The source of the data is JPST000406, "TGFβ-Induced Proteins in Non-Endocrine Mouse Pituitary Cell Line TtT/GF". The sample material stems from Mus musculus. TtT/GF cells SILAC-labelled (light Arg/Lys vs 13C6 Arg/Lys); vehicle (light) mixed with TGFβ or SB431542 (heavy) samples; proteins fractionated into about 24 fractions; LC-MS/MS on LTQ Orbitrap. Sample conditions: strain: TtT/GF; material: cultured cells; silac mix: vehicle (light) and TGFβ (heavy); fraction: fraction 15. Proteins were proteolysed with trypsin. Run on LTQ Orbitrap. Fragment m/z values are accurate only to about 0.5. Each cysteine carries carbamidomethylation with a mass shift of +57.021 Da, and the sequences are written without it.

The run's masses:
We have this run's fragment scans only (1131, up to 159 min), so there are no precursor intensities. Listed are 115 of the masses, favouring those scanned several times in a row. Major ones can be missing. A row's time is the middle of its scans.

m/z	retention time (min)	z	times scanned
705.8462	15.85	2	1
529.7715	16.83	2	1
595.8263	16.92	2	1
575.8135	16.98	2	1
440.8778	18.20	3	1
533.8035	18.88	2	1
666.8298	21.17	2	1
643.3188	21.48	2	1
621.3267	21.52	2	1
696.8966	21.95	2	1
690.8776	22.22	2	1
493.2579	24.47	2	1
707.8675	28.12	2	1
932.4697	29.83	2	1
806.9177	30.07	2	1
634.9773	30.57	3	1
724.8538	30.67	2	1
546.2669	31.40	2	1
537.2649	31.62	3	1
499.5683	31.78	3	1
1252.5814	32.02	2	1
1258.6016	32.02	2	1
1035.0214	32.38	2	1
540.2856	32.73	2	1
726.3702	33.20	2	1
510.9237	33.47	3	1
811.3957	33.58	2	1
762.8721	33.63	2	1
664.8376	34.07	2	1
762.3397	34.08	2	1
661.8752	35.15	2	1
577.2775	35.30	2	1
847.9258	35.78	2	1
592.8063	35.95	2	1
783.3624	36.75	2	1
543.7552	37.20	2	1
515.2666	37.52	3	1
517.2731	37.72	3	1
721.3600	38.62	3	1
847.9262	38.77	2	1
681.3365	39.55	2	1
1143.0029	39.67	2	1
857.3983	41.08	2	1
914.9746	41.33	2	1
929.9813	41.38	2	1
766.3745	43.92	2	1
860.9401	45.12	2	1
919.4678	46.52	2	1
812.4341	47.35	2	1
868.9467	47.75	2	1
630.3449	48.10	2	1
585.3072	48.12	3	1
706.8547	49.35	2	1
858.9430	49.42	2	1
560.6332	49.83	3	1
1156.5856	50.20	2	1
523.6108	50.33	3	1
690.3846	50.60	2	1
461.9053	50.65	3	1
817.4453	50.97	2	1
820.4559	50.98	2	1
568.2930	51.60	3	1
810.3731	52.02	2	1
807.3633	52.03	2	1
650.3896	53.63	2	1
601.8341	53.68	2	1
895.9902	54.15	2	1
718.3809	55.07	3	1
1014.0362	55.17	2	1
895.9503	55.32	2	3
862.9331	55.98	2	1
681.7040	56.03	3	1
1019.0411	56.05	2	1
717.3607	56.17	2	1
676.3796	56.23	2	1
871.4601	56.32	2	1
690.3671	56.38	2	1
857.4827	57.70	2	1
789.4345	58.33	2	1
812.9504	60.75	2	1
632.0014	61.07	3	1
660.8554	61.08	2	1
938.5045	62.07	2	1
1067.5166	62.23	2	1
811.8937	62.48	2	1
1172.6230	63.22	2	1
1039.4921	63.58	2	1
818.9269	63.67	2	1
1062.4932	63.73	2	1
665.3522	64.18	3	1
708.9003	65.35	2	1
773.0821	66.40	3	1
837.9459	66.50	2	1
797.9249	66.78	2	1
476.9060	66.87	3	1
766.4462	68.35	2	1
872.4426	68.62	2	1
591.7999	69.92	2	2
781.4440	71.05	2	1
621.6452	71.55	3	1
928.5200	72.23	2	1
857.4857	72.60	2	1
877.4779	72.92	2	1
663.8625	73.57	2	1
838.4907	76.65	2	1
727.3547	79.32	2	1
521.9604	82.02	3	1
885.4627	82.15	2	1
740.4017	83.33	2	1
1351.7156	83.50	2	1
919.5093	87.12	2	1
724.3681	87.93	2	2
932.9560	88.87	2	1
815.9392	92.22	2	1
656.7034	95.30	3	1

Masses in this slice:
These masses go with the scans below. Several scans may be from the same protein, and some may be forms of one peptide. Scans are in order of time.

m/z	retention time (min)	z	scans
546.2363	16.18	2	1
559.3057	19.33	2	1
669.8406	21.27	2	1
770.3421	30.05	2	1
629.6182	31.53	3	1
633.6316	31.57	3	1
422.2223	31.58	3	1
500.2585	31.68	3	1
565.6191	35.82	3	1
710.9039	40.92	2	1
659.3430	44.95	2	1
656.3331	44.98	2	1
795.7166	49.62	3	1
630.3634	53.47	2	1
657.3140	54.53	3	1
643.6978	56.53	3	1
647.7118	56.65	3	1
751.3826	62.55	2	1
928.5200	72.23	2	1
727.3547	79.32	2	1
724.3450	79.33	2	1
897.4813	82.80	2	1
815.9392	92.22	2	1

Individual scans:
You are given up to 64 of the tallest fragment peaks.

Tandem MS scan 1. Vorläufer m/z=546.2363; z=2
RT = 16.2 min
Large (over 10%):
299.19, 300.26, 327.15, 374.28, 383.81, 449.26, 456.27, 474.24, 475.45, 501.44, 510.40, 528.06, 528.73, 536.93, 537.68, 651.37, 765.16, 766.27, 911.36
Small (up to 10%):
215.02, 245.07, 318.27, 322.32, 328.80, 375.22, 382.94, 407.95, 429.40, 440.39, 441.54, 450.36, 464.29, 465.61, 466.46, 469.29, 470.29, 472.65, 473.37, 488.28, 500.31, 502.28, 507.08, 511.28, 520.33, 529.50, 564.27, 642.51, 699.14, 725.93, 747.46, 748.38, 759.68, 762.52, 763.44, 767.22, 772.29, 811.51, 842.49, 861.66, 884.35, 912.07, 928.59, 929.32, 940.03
Fragment assignments: 318.27 = y(2) +HR(+6); 449.26 = y(3) +M; 564.27 = y(4) +D; 651.37 = y(5) +S; 765.16 = y(6) +N; 327.15 = b(2) +YY; 911.36 = b(7); 374.28 = y(6)-H2O++; 299.19 = a(2); 537.68 = parent-H2O++; 450.36 = y(3) 13C; 766.27 = y(6) 13C
Candidate sequences: {"YYNSDMHR(+6)": "near certain, 99%"}
Source protein: Spermidine synthase (Srm, Q64674)

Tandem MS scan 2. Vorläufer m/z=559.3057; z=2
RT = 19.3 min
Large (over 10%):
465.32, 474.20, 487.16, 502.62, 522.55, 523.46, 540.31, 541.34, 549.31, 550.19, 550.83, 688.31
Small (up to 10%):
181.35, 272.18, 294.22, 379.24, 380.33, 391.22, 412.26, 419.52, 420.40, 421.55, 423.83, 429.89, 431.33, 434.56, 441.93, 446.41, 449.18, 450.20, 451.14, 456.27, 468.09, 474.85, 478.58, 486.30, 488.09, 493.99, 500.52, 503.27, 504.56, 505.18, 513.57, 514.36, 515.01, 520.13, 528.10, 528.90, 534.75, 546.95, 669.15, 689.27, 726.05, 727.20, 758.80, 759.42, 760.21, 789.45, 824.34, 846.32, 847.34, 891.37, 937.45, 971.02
Fragment assignments: 294.22 = y(2) +LR(+6); 431.33 = y(3) +H; 688.31 = y(6) +EGA; 759.42 = y(7) +A; 380.33 = y(7)++; 846.32 = y(8) +S; 423.83 = y(8)++; 474.20 = y(9)++ +T; 502.62 = y(10)++ +G; 272.18 = b(3) +LGT; 824.34 = b(9); 937.45 = b(10) +L; 465.32 = y(9)-H2O++; 412.26 = b(5)-H2O; 541.34 = b(6)-H2O or y(5)-H2O; 550.19 = parent-H2O++; 689.27 = y(6) 13C; 847.34 = y(8) 13C
Candidate sequences: {"LGTSAEGAHLR(+6)": "near certain, 99%"}
Source protein: Rab3 GTPase-activating protein catalytic subunit (Rab3gap1, Q80UJ7)

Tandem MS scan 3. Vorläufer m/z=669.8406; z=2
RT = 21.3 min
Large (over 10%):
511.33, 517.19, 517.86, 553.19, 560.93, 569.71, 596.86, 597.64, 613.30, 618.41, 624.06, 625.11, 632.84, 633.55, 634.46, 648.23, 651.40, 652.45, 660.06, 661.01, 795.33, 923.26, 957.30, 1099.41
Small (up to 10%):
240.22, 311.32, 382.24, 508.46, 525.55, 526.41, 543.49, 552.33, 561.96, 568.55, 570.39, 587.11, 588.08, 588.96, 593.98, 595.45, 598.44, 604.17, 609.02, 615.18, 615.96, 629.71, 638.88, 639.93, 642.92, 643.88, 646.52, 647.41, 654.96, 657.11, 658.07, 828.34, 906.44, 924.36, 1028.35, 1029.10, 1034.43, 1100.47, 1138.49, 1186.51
Fragment assignments: 240.22 = y(2) +SK(+6); 382.24 = y(4) +AA; 511.33 = y(5) +E; 648.23 = y(6) +H; 795.33 = y(7) +F; 923.26 = y(8) +Q; 1138.49 = y(10) +SQ; 569.71 = y(10)++; 613.30 = y(11)++ +S; 828.34 = b(7); 957.30 = b(8) +E; 1028.35 = b(9) +A; 1099.41 = b(10) +A; 1186.51 = b(11) +S; 906.44 = y(8)-NH3; 1034.43 = y(9)-NH3; 517.19 = y(9)-H2O++; 560.93 = y(10)-H2O++; 661.01 = parent-H2O++; 924.36 = y(8) 13C; 1100.47 = b(10) 13C
Candidate sequences: {"LSSQQFHEAASK(+6)": "near certain, 99%"}
Source protein: MICOS complex subunit Mic25 (Chchd6, Q91VN4)

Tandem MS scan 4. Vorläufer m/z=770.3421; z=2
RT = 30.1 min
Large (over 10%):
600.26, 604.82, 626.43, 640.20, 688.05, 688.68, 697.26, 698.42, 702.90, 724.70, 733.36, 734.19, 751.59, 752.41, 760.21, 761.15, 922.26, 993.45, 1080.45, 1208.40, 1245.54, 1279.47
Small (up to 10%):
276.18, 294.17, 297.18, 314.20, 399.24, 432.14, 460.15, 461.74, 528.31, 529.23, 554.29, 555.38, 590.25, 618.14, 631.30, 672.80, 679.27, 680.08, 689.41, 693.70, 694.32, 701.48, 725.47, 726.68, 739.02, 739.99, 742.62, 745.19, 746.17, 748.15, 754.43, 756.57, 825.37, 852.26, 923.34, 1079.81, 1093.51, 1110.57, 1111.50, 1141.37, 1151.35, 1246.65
Fragment assignments: 399.24 = y(3) +MSR(+6); 528.31 = y(4) +E; 688.05 = y(5) +C; 825.37 = y(6) +H; 922.26 = y(7) +P; 461.74 = y(7)++; 993.45 = y(8) +A; 1080.45 = y(9) +S; 1151.35 = y(10) +A; 1208.40 = y(11) +G; 604.82 = y(11)++; 1279.47 = y(12) +A; 640.20 = y(12)++; 688.68 = y(13)++ +P; 460.15 = b(5); 618.14 = b(7) +SA; 852.26 = b(9) +PH; 1141.37 = b(11) +CE; 314.20 = b(3)-H2O; 529.23 = b(6)-H2O; 600.26 = b(7)-H2O; 697.26 = b(8)-H2O; 432.14 = a(5); 590.25 = a(7); 761.15 = parent-H2O++; 923.34 = y(7) 13C
Candidate sequences: {"YPAGASAPHCEMSR(+6)": "near certain, 99%"}
Source protein: Tapasin (Tapbp, Q9R233)

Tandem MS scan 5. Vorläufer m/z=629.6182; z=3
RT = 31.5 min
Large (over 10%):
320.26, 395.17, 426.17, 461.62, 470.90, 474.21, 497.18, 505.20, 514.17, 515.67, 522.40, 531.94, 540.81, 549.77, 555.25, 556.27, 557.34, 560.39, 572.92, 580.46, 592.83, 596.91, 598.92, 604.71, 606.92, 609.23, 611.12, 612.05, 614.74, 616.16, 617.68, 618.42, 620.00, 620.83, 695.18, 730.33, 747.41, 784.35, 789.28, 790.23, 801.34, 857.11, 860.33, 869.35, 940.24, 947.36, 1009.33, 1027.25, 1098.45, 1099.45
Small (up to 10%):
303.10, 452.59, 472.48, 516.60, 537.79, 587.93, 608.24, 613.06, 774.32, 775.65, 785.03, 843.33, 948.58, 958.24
Fragment assignments: 426.17 = y(3) +NHR; 555.25 = y(4) +E; 789.28 = y(6) +YA; 395.17 = y(6)++; 860.33 = y(7) +A; 947.36 = y(8) +S; 474.21 = y(8)++; 596.91 = y(11)++ +SSA; 784.35 = y(14)++ +PYD; 695.18 = b(5); 869.35 = b(7) +SS; 470.90 = b(8)++ +A; 514.17 = b(9)++ +S; 1098.45 = b(10) +A; 549.77 = b(10)++; 608.24 = y(5)-H2O; 609.23 = y(5)-NH3; 843.33 = y(7)-NH3; 303.10 = b(2)-NH3; 1009.33 = b(9)-H2O; 505.20 = b(9)-H2O++; 540.81 = b(10)-H2O++; 556.27 = y(4) 13C; 790.23 = y(6) 13C; 1099.45 = b(10) 13C
Candidate sequences: {"YRPYDSSASAYAENHR": "near certain, 99%"}
Source protein: Protein transport protein Sec16A (Sec16a, E9QAT4)

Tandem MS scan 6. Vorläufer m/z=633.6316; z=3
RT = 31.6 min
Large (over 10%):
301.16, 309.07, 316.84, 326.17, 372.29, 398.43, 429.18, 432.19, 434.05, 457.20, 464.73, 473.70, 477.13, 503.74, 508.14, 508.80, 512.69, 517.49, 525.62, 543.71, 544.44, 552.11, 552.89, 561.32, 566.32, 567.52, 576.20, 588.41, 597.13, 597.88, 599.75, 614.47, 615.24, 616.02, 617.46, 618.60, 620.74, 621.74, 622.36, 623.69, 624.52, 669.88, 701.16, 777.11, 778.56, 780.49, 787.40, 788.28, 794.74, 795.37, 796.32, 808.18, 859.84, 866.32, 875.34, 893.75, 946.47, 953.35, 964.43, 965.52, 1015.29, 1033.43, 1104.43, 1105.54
Fragment assignments: 432.19 = y(3) +NHR(+6); 561.32 = y(4) +E; 316.84 = y(5)++ +A; 795.37 = y(6) +Y; 866.32 = y(7) +A; 953.35 = y(8) +S; 477.13 = y(8)++; 512.69 = y(9)++ +A; 599.75 = y(11)++ +SS; 787.40 = y(14)++ +PYD; 326.17 = b(2) +YR(+6); 701.16 = b(5) +PYD; 875.34 = b(7) +SS; 946.47 = b(8) +A; 473.70 = b(8)++; 1033.43 = b(9) +S; 517.49 = b(9)++; 1104.43 = b(10) +A; 552.89 = b(10)++; 669.88 = b(12)++ +YA; 301.16 = y(2)-NH3; 615.24 = y(5)-NH3; 309.07 = b(2)-NH3; 464.73 = b(8)-H2O++; 508.14 = b(9)-H2O++; 543.71 = b(10)-H2O++; 796.32 = y(6) 13C; 1105.54 = b(10) 13C
Candidate sequences: {"YR(+6)PYDSSASAYAENHR(+6)": "near certain, 99%"}
Source protein: Protein transport protein Sec16A (Sec16a, E9QAT4)

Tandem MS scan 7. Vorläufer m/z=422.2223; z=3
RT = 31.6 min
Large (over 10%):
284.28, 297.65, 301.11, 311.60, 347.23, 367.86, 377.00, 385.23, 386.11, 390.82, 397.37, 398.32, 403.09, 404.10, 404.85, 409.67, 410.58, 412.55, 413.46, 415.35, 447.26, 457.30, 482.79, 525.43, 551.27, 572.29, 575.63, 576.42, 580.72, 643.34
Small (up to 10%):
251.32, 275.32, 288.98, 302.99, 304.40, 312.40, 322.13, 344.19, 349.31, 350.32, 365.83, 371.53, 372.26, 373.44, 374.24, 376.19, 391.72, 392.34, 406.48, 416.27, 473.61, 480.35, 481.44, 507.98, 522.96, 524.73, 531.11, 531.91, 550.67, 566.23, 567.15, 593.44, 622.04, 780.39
Fragment assignments: 457.30 = y(3) +IYR(+6); 572.29 = y(4) +D; 643.34 = y(5) +A; 780.39 = y(6) +H; 390.82 = y(6)++; 447.26 = y(7)++ +I; 482.79 = y(8)++ +A; 551.27 = y(9)++ +H; 367.86 = y(9)+++; 301.11 = b(2) +YH; 372.26 = b(3) +A; 311.60 = b(5)++ +IH; 347.23 = b(6)++ +A
Candidate sequences: {"YHAIHADIYR(+6)": "near certain, 99%"}
Source protein: Methionine--tRNA ligase, cytoplasmic (Mars1, Q68FL6)

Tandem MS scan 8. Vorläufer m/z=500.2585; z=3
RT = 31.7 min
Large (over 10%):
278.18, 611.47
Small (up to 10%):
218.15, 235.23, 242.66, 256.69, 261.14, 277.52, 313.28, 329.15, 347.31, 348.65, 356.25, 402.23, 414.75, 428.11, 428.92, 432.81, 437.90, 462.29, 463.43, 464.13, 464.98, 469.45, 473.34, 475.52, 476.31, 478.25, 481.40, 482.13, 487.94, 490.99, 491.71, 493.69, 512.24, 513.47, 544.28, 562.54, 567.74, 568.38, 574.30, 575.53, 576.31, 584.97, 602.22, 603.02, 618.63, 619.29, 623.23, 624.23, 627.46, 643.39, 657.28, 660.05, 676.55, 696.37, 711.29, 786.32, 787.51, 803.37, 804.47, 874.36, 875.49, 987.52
Fragment assignments: 473.34 = y(3) +YER(+6); 544.28 = y(4) +A; 643.39 = y(5) +V; 803.37 = y(6) +C; 874.36 = y(7) +A; 437.90 = y(7)++; 987.52 = y(8) +L; 611.47 = y(10)++ +PH; 278.18 = b(2) +R(+6)D; 512.24 = b(4) +PH; 696.37 = b(6) +LA; 348.65 = b(6)++; 478.25 = b(8)++ +CV; 804.47 = y(6) 13C; 875.49 = y(7) 13C
Candidate sequences: {"R(+6)DPHLACVAYER(+6)": "near certain, 99%"}
Source protein: Clathrin heavy chain 1 (Cltc, Q68FD5)

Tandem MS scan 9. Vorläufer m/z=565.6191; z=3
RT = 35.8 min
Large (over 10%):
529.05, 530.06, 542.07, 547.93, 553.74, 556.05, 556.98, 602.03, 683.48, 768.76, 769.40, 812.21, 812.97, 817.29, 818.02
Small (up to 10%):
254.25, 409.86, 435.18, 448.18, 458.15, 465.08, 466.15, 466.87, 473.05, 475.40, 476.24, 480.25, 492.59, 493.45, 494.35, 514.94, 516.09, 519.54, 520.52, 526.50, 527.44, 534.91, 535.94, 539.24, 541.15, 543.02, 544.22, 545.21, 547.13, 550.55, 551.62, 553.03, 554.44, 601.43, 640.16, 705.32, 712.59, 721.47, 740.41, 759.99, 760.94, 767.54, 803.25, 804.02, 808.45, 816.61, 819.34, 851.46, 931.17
Fragment assignments: 254.25 = y(2) +TK(+6); 480.25 = y(4) +PE; 602.03 = y(11)++; 683.48 = y(12)++ +Y; 740.41 = y(13)++ +N; 768.76 = y(14)++ +G; 812.21 = y(15)++ +S; 493.45 = b(5); 721.47 = b(14)++; 476.24 = b(5)-NH3; 547.13 = b(6)-NH3; 542.07 = y(15)+++ or b(11)-H2O++; 494.35 = b(5) 13C
Candidate sequences: {"ASGNYATVISHNPETK(+6)": "near certain, 99%"}
Source protein: Large ribosomal subunit protein uL2 (Rpl8, P62918)

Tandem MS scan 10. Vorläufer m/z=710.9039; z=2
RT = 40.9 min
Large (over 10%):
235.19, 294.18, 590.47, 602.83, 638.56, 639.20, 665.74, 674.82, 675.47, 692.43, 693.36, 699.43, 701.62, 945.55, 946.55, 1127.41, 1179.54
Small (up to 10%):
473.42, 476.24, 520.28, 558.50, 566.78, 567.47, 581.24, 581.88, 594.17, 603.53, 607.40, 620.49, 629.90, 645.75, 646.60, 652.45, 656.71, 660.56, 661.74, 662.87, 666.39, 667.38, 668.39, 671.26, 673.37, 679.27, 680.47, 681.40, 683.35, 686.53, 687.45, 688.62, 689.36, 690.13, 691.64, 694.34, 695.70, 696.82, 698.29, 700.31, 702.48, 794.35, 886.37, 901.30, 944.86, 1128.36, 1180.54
Fragment assignments: 294.18 = y(2) +IR(+6); 520.28 = y(4) +PE; 607.40 = y(5) +S; 945.55 = y(8) +PQL; 473.42 = y(8)++; 1179.54 = y(10) +PH; 590.47 = y(10)++; 476.24 = b(4); 901.30 = b(8); 1127.41 = b(10) +PE; 683.35 = b(6)-H2O; 946.55 = y(8) 13C; 1128.36 = b(10) 13C; 1180.54 = y(10) 13C
Candidate sequences: {"LQPHPQLSPEIR(+6)": "near certain, 99%"}
Source protein: Bystin (Bysl, O54825)

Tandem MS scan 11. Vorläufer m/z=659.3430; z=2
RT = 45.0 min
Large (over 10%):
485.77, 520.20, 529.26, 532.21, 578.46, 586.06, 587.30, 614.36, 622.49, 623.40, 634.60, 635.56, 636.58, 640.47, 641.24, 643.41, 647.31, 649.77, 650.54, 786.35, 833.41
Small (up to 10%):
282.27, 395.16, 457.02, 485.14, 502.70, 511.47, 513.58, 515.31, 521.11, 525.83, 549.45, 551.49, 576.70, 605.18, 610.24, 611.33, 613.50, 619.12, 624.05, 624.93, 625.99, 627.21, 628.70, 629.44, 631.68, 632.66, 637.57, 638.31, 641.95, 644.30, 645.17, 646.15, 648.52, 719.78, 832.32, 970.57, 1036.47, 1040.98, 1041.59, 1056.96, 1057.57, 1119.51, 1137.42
Fragment assignments: 282.27 = y(2) +TR(+6); 395.16 = y(3) +I; 532.21 = y(4) +H; 647.31 = y(5) +D; 833.41 = y(6) +W; 970.57 = y(7) +H; 485.77 = y(7)++; 1057.57 = y(8) +S; 529.26 = y(8)++; 586.06 = y(9)++ +L; 485.14 = b(4); 786.35 = b(6) +WD; 1036.47 = b(8) +HI; 1137.42 = b(9) +T; 515.31 = y(4)-NH3; 520.20 = y(8)-H2O++; 1119.51 = b(9)-H2O; 650.54 = parent-H2O++
Candidate sequences: {"FLSHWDHITR(+6)": "near certain, 99%"}
Source protein: Enoyl-CoA hydratase, mitochondrial (Echs1, Q8BH95)

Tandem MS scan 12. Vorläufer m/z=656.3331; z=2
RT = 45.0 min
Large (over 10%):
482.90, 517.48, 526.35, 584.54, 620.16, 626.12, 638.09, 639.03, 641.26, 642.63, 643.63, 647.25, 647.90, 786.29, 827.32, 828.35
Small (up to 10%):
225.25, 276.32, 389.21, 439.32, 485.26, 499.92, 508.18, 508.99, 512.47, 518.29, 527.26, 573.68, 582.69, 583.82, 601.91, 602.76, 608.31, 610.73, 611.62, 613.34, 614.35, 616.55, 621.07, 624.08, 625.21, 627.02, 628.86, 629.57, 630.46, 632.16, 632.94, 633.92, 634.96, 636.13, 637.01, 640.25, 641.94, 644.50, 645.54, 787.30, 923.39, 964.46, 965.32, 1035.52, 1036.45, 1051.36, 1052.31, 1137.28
Compared with scan 11, the neutral mass is about 6.02 Da lighter. Recurring here: that scan's b(4), b(6) and b(8). Shifted by that mass, divided by the ion's charge: scan 11's y(3) to 389.21, y(5) to 641.26, y(6) to 827.32, y(7) to 964.46, y(7)++ to 482.90.
Fragment assignments: 389.21 = y(3) +ITR; 641.26 = y(5) +DH; 827.32 = y(6) +W; 964.46 = y(7) +H; 482.90 = y(7)++; 1051.36 = y(8) +S; 582.69 = y(9)++ +L; 485.26 = b(4); 786.29 = b(6) +WD; 923.39 = b(7) +H; 1036.45 = b(8) +I; 508.18 = y(4)-H2O; 526.35 = y(4) or y(8)++; 647.25 = parent-H2O++; 787.30 = b(6) 13C; 828.35 = y(6) 13C; 965.32 = y(7) 13C; 1052.31 = y(8) 13C
Candidate sequences: {"FLSHWDHITR": "near certain, 99%"}
Source protein: Enoyl-CoA hydratase, mitochondrial (Echs1, Q8BH95)

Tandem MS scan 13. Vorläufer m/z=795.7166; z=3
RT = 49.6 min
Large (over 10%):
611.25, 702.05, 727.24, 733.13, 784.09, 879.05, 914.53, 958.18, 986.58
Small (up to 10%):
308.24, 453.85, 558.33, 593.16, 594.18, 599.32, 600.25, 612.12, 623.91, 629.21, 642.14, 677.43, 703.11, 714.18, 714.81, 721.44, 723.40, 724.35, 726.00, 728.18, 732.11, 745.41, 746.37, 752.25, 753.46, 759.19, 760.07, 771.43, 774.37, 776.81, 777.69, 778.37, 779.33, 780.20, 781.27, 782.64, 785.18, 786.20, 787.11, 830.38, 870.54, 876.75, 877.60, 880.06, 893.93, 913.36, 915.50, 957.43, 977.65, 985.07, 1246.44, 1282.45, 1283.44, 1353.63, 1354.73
Fragment assignments: 599.32 = y(5); 830.38 = y(16)++; 879.05 = y(17)++ +P; 914.53 = y(18)++ +A; 958.18 = y(19)++ +S; 986.58 = y(20)++ +G; 752.25 = y(23)+++ +GPQ; 558.33 = b(6); 629.21 = b(7) +A; 893.93 = b(19)++; 727.24 = y(22)-H2O+++; 611.25 = b(7)-H2O; 786.20 = y(15)-H2O++ or y(15)-NH3++; 977.65 = y(20)-H2O++ or b(21)-NH3++; 600.25 = y(5) 13C; 612.12 = b(7)-H2O 13C
Candidate sequences: {"MGPQGSAPAPSSAPLNHGEPSSFR(+6)": "very likely, 90%"}
Source protein: RNA polymerase II subunit A C-terminal domain phosphatase (Ctdp1, Q7TSG2)

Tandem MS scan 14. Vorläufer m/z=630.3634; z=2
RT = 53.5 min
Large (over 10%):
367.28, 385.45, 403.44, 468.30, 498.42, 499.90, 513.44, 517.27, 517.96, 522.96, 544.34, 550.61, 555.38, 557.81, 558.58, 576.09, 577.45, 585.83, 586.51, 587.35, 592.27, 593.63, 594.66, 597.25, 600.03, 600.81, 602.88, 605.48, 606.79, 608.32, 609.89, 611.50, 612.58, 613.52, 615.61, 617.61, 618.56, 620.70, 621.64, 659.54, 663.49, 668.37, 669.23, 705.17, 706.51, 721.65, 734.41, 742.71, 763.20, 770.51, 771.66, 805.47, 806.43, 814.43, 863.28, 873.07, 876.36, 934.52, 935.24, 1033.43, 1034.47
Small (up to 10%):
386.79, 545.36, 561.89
Fragment assignments: 367.28 = y(2) +WR(+6); 468.30 = y(3) +T; 555.38 = y(4) +S; 668.37 = y(5) +I; 805.47 = y(6) +H; 403.44 = y(6)++; 934.52 = y(7) +E; 1033.43 = y(8) +V; 517.27 = y(8)++; 621.64 = parent-H2O++; 806.43 = y(6) 13C
Candidate sequences: {"IIVEHISTWR(+6)": "near certain, 99%"}
Source protein: COMM domain-containing protein 9 (Commd9, Q8K2Q0)

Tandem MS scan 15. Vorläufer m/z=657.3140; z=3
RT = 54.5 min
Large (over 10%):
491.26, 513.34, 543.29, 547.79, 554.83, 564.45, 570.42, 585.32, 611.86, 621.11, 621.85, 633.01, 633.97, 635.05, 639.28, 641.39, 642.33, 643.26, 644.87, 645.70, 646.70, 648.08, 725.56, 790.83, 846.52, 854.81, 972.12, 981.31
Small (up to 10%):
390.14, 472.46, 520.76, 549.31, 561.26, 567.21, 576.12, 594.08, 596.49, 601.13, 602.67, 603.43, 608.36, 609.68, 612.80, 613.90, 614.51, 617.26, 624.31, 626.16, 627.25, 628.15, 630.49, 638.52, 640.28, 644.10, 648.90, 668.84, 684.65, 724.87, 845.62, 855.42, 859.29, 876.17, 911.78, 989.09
Fragment assignments: 981.31 = y(8); 491.26 = y(8)++; 547.79 = y(9)++ +I; 611.86 = y(10)++ +Q; 668.84 = y(11)++ +N; 725.56 = y(12)++ +L; 790.83 = y(13)++ +M; 854.81 = y(14)++ +Q; 570.42 = y(14)+++; 390.14 = b(3) +FNQ; 617.26 = b(5)-NH3; 859.29 = b(7)-NH3
Candidate sequences: {"FNQMLNQIPNDYHSSR(+6)": "near certain, 99%"}
Source protein: Collagen alpha-1(XII) chain (Col12a1, Q60847)

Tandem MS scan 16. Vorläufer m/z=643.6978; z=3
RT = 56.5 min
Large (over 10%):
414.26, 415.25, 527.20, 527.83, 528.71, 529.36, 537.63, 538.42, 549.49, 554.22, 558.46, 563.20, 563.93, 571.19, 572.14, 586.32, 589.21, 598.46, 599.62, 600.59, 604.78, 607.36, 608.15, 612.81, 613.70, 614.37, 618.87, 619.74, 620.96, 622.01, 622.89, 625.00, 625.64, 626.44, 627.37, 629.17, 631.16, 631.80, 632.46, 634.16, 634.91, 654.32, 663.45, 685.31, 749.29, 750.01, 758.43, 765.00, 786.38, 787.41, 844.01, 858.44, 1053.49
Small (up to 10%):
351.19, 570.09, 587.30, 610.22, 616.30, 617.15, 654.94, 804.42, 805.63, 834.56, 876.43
Fragment assignments: 414.26 = y(4); 529.36 = y(5) +D; 586.32 = y(6) +G; 685.31 = y(7) +V; 786.38 = y(8) +T; 1053.49 = y(11) +PGI; 527.20 = y(11)++; 632.46 = y(13)++ +PL; 765.00 = y(15)++ +HK; 876.43 = b(8); 622.89 = b(12)++; 758.43 = b(15)++ +VGD; 858.44 = b(8)-H2O; 415.25 = y(4) 13C; 587.30 = y(6) 13C; 787.41 = y(8) 13C
Candidate sequences: {"EIGTHKPLPGITVGDIGPK": "near certain, 99%"}
Source protein: Peroxisomal acyl-coenzyme A oxidase 1 (Acox1, Q9R0H0)

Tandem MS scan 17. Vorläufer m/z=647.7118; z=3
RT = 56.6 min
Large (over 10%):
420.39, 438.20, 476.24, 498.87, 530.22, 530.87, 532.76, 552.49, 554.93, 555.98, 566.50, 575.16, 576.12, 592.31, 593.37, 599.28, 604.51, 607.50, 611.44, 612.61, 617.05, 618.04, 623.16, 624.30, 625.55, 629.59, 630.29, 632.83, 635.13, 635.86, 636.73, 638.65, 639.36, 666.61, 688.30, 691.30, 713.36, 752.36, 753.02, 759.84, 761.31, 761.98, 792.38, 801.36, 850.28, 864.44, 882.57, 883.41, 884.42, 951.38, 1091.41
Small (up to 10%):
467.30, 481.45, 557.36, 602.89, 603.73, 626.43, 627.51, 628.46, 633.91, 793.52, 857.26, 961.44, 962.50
Fragment assignments: 420.39 = y(4); 592.31 = y(6) +GD; 691.30 = y(7) +V; 792.38 = y(8) +T; 530.22 = y(11)++ +PGI; 635.86 = y(13)++ +PL; 850.28 = y(17)++; 882.57 = b(8); 575.16 = b(11)++ +PGI; 761.31 = b(15)++; 864.44 = b(8)-H2O; 566.50 = b(11)-H2O++; 752.36 = b(7)-NH3 or b(15)-H2O++; 593.37 = y(6) 13C; 793.52 = y(8) 13C
Candidate sequences: {"EIGTHK(+6)PLPGITVGDIGPK(+6)": "very likely, 85%", "something unlisted": "long shot, 15%"}
Source protein: Peroxisomal acyl-coenzyme A oxidase 1 (Acox1, Q9R0H0)

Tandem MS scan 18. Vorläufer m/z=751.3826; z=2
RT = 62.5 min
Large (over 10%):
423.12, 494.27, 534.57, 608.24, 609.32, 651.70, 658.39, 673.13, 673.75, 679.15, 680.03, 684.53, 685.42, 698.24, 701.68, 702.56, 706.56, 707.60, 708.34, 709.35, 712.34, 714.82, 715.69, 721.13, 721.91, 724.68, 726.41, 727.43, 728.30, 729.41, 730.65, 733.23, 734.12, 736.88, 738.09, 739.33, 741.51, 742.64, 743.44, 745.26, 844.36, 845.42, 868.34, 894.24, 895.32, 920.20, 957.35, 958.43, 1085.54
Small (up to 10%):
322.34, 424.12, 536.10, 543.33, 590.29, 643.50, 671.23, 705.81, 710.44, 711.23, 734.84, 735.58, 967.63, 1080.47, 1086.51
Fragment assignments: 423.12 = y(3) +TFR; 494.27 = y(4) +A; 608.24 = y(5) +N; 745.26 = y(6) +H; 844.36 = y(7) +V; 957.35 = y(8) +L; 1085.54 = y(9) +Q; 543.33 = y(9)++; 590.29 = y(5)-H2O; 742.64 = parent-H2O++; 609.32 = y(5) 13C; 845.42 = y(7) 13C; 958.43 = y(8) 13C; 1086.51 = y(9) 13C
Candidate sequences: {"VGMEQLVHNATFR": "near certain, 99%"}
Source protein: FH1/FH2 domain-containing protein 1 (Fhod1, Q6P9Q4)

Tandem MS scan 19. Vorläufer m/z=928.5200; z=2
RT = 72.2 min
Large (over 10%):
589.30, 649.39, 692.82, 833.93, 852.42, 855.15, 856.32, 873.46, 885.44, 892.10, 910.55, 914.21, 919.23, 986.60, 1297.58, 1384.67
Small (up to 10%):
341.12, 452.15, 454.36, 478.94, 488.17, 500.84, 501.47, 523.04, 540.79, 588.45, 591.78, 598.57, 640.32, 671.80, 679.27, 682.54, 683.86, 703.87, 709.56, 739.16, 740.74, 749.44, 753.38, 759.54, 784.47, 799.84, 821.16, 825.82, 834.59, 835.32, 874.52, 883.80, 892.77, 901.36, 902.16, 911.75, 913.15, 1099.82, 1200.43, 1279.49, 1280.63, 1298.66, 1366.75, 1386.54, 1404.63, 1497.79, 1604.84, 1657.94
Fragment assignments: 452.15 = y(4); 589.30 = y(5) +H; 759.54 = y(7) +GL; 873.46 = y(8) +N; 986.60 = y(9) +I; 1099.82 = y(10) +I; 1297.58 = y(12) +PT; 649.39 = y(12)++; 1384.67 = y(13) +S; 692.82 = y(13)++; 1497.79 = y(14) +L; 749.44 = y(14)++; 799.84 = y(15)++ +T; 1404.63 = b(13); 1604.84 = b(15) +SI; 856.32 = y(8)-NH3; 1366.75 = y(13)-H2O; 855.15 = y(16)-H2O++; 341.12 = b(3)-H2O; 454.36 = b(4)-H2O; 852.42 = b(8)-H2O; 1657.94 = b(16)-H2O; 919.23 = parent-H2O++; 874.52 = y(8) 13C; 1298.66 = y(12) 13C
Candidate sequences: {"EQTLSPTIINGLHSIAR(+6)": "near certain, 99%"}
Source protein: Protein transport protein Sec31A (Sec31a, Q3UPL0)

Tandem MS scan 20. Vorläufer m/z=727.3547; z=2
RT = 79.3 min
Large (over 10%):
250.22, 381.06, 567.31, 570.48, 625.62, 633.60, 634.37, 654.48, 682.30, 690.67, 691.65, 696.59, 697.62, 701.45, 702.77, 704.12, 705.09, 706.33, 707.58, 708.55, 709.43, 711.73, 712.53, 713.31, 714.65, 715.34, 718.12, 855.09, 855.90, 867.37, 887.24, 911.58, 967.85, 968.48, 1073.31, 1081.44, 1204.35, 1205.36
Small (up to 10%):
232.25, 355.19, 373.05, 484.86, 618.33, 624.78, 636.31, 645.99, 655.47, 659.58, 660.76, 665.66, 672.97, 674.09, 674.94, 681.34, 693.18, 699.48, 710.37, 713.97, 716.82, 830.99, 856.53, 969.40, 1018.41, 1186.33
Fragment assignments: 250.22 = y(2) +PK(+6); 381.06 = y(3) +M; 567.31 = y(4) +W; 867.37 = y(6) +HY; 968.48 = y(7) +T; 484.86 = y(7)++; 1081.44 = y(8) +L; 634.37 = y(9)++ +W; 691.65 = y(10)++ +D; 373.05 = b(3) +ADW; 887.24 = b(7); 1073.31 = b(8) +W; 1204.35 = b(9) +M; 232.25 = y(2)-H2O; 355.19 = b(3)-H2O; 706.33 = b(6)-H2O; 1186.33 = b(9)-H2O; 718.12 = parent-H2O++; 969.40 = y(7) 13C; 1205.36 = b(9) 13C
Candidate sequences: {"ADWLTHYWMPK(+6)": "near certain, 99%"}
Source protein: Asparagine synthetase [glutamine-hydrolyzing] (Asns, Q61024)

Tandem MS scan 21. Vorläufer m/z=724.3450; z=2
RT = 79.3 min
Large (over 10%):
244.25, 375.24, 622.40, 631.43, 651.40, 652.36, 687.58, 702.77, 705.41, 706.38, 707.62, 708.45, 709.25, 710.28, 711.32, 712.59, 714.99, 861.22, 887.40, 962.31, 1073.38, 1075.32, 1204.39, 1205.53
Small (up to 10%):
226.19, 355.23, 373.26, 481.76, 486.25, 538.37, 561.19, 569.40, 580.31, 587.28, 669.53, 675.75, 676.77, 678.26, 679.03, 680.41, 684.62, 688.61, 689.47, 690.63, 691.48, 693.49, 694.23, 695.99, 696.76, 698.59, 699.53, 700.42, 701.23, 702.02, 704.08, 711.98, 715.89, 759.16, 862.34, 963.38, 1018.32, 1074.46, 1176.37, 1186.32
Against scan 20, this peptide measures about 6.02 Da lighter. Shared peaks include that scan's b(7), b(8) and b(9). Shifted by that mass: that scan's y(2) to 244.25, y(3) to 375.24, y(4) to 561.19, y(6) to 861.22, y(7) to 962.31.
Fragment assignments: 244.25 = y(2) +PK; 375.24 = y(3) +M; 561.19 = y(4) +W; 861.22 = y(6) +HY; 962.31 = y(7) +T; 481.76 = y(7)++; 1075.32 = y(8) +L; 538.37 = y(8)++; 631.43 = y(9)++ +W; 486.25 = b(4); 587.28 = b(5) +T; 887.40 = b(7) +HY; 1073.38 = b(8) +W; 1204.39 = b(9) +M; 651.40 = b(10)++ +P; 226.19 = y(2)-H2O; 622.40 = y(9)-H2O++; 355.23 = b(3)-H2O; 1186.32 = b(9)-H2O; 1176.37 = a(9); 714.99 = parent-H2O++; 862.34 = y(6) 13C; 963.38 = y(7) 13C; 1074.46 = b(8) 13C; 1205.53 = b(9) 13C
Candidate sequences: {"ADWLTHYWMPK": "near certain, 98%"}
Source protein: Asparagine synthetase [glutamine-hydrolyzing] (Asns, Q61024)

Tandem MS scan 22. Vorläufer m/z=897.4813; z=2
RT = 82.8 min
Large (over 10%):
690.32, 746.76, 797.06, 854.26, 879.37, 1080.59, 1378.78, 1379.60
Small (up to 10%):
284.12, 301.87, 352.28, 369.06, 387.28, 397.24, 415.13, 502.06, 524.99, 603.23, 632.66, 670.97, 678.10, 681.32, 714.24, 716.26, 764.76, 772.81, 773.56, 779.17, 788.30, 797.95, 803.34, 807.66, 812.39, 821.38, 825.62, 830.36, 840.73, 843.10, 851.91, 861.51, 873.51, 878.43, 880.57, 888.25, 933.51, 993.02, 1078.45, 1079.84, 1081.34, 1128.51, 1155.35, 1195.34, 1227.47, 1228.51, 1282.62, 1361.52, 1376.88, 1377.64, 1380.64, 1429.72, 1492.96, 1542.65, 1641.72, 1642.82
Fragment assignments: 502.06 = y(4); 603.23 = y(5) +T; 773.56 = y(7) +GL; 933.51 = y(8) +C; 1080.59 = y(9) +F; 1195.34 = y(10) +D; 1282.62 = y(11) +S; 1379.60 = y(12) +P; 690.32 = y(12)++; 746.76 = y(13)++ +L; 797.06 = y(14)++ +T; 415.13 = b(4); 714.24 = b(7) +PSD; 861.51 = b(8) +F; 1078.45 = b(10) +CG; 1429.72 = b(13) +LTH; 1542.65 = b(14) +L; 1641.72 = b(15) +V; 1361.52 = y(12)-H2O; 284.12 = b(3)-H2O; 397.24 = b(4)-H2O; 387.28 = a(4); 1380.64 = y(12) 13C; 1642.82 = b(15) 13C
Candidate sequences: {"LSTLPSDFCGLTHLVK(+6)": "near certain, 99%"}
Source protein: Leucine-rich repeat-containing protein 59 (Lrrc59, Q922Q8)

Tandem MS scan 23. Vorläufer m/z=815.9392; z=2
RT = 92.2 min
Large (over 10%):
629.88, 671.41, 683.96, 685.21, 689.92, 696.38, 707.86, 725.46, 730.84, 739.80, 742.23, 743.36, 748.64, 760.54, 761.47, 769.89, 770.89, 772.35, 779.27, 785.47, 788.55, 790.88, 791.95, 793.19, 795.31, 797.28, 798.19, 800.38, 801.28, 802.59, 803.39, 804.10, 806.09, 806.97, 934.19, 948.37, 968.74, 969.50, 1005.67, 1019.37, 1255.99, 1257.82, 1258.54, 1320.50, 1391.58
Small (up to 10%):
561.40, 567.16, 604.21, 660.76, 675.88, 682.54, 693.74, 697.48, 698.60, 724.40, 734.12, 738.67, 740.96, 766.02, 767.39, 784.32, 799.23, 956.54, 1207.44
Fragment assignments: 561.40 = y(5); 1258.54 = y(11); 629.88 = y(11)++; 742.23 = y(13)++ +PQ; 1207.44 = b(10); 1320.50 = b(11) +L; 1391.58 = b(12) +A; 785.47 = y(7)-H2O
Candidate sequences: {"FPQPLNMLEHLASK(+6)": "near certain, 99%"}
Source protein: Neutral alpha-glucosidase AB (Ganab, Q8BHN3)

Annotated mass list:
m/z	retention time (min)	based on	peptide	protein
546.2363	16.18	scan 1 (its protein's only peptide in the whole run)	YYNSDMHR(+6)	Srm (rests on one peptide)
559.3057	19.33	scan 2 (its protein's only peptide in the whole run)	LGTSAEGAHLR(+6)	Rab3gap1 (rests on one peptide)
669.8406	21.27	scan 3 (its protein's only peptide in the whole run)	LSSQQFHEAASK(+6)	Chchd6 (rests on one peptide)
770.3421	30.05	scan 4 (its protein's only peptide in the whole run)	YPAGASAPHCEMSR(+6)	Tapbp (rests on one peptide)
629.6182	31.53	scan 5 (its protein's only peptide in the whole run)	YRPYDSSASAYAENHR	Sec16a (rests on one peptide)
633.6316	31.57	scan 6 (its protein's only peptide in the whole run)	YR(+6)PYDSSASAYAENHR(+6)	Sec16a (rests on one peptide)
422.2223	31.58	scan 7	YHAIHADIYR(+6)	Mars1
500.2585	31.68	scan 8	R(+6)DPHLACVAYER(+6)	Cltc
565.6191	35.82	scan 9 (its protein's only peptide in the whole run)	ASGNYATVISHNPETK(+6)	Rpl8 (rests on one peptide)
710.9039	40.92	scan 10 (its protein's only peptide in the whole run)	LQPHPQLSPEIR(+6)	Bysl (rests on one peptide)
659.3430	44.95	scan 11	FLSHWDHITR(+6)	Echs1
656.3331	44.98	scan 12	FLSHWDHITR	Echs1
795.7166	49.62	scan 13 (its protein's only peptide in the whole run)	MGPQGSAPAPSSAPLNHGEPSSFR(+6)	Ctdp1 (rests on one peptide)
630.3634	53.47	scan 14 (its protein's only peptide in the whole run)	IIVEHISTWR(+6)	Commd9 (rests on one peptide)
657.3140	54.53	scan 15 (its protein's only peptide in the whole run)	FNQMLNQIPNDYHSSR(+6)	Col12a1 (rests on one peptide)
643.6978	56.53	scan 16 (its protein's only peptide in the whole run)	EIGTHKPLPGITVGDIGPK	Acox1 (rests on one peptide)
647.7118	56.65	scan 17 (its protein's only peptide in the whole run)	EIGTHK(+6)PLPGITVGDIGPK(+6)	Acox1 (rests on one peptide)
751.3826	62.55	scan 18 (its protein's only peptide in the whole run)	VGMEQLVHNATFR	Fhod1 (rests on one peptide)
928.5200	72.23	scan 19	EQTLSPTIINGLHSIAR(+6)	Sec31a
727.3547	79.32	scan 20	ADWLTHYWMPK(+6)	Asns
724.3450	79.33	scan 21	ADWLTHYWMPK	Asns
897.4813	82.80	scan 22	LSTLPSDFCGLTHLVK(+6)	Lrrc59
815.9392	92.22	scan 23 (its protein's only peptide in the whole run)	FPQPLNMLEHLASK(+6)	Ganab (rests on one peptide)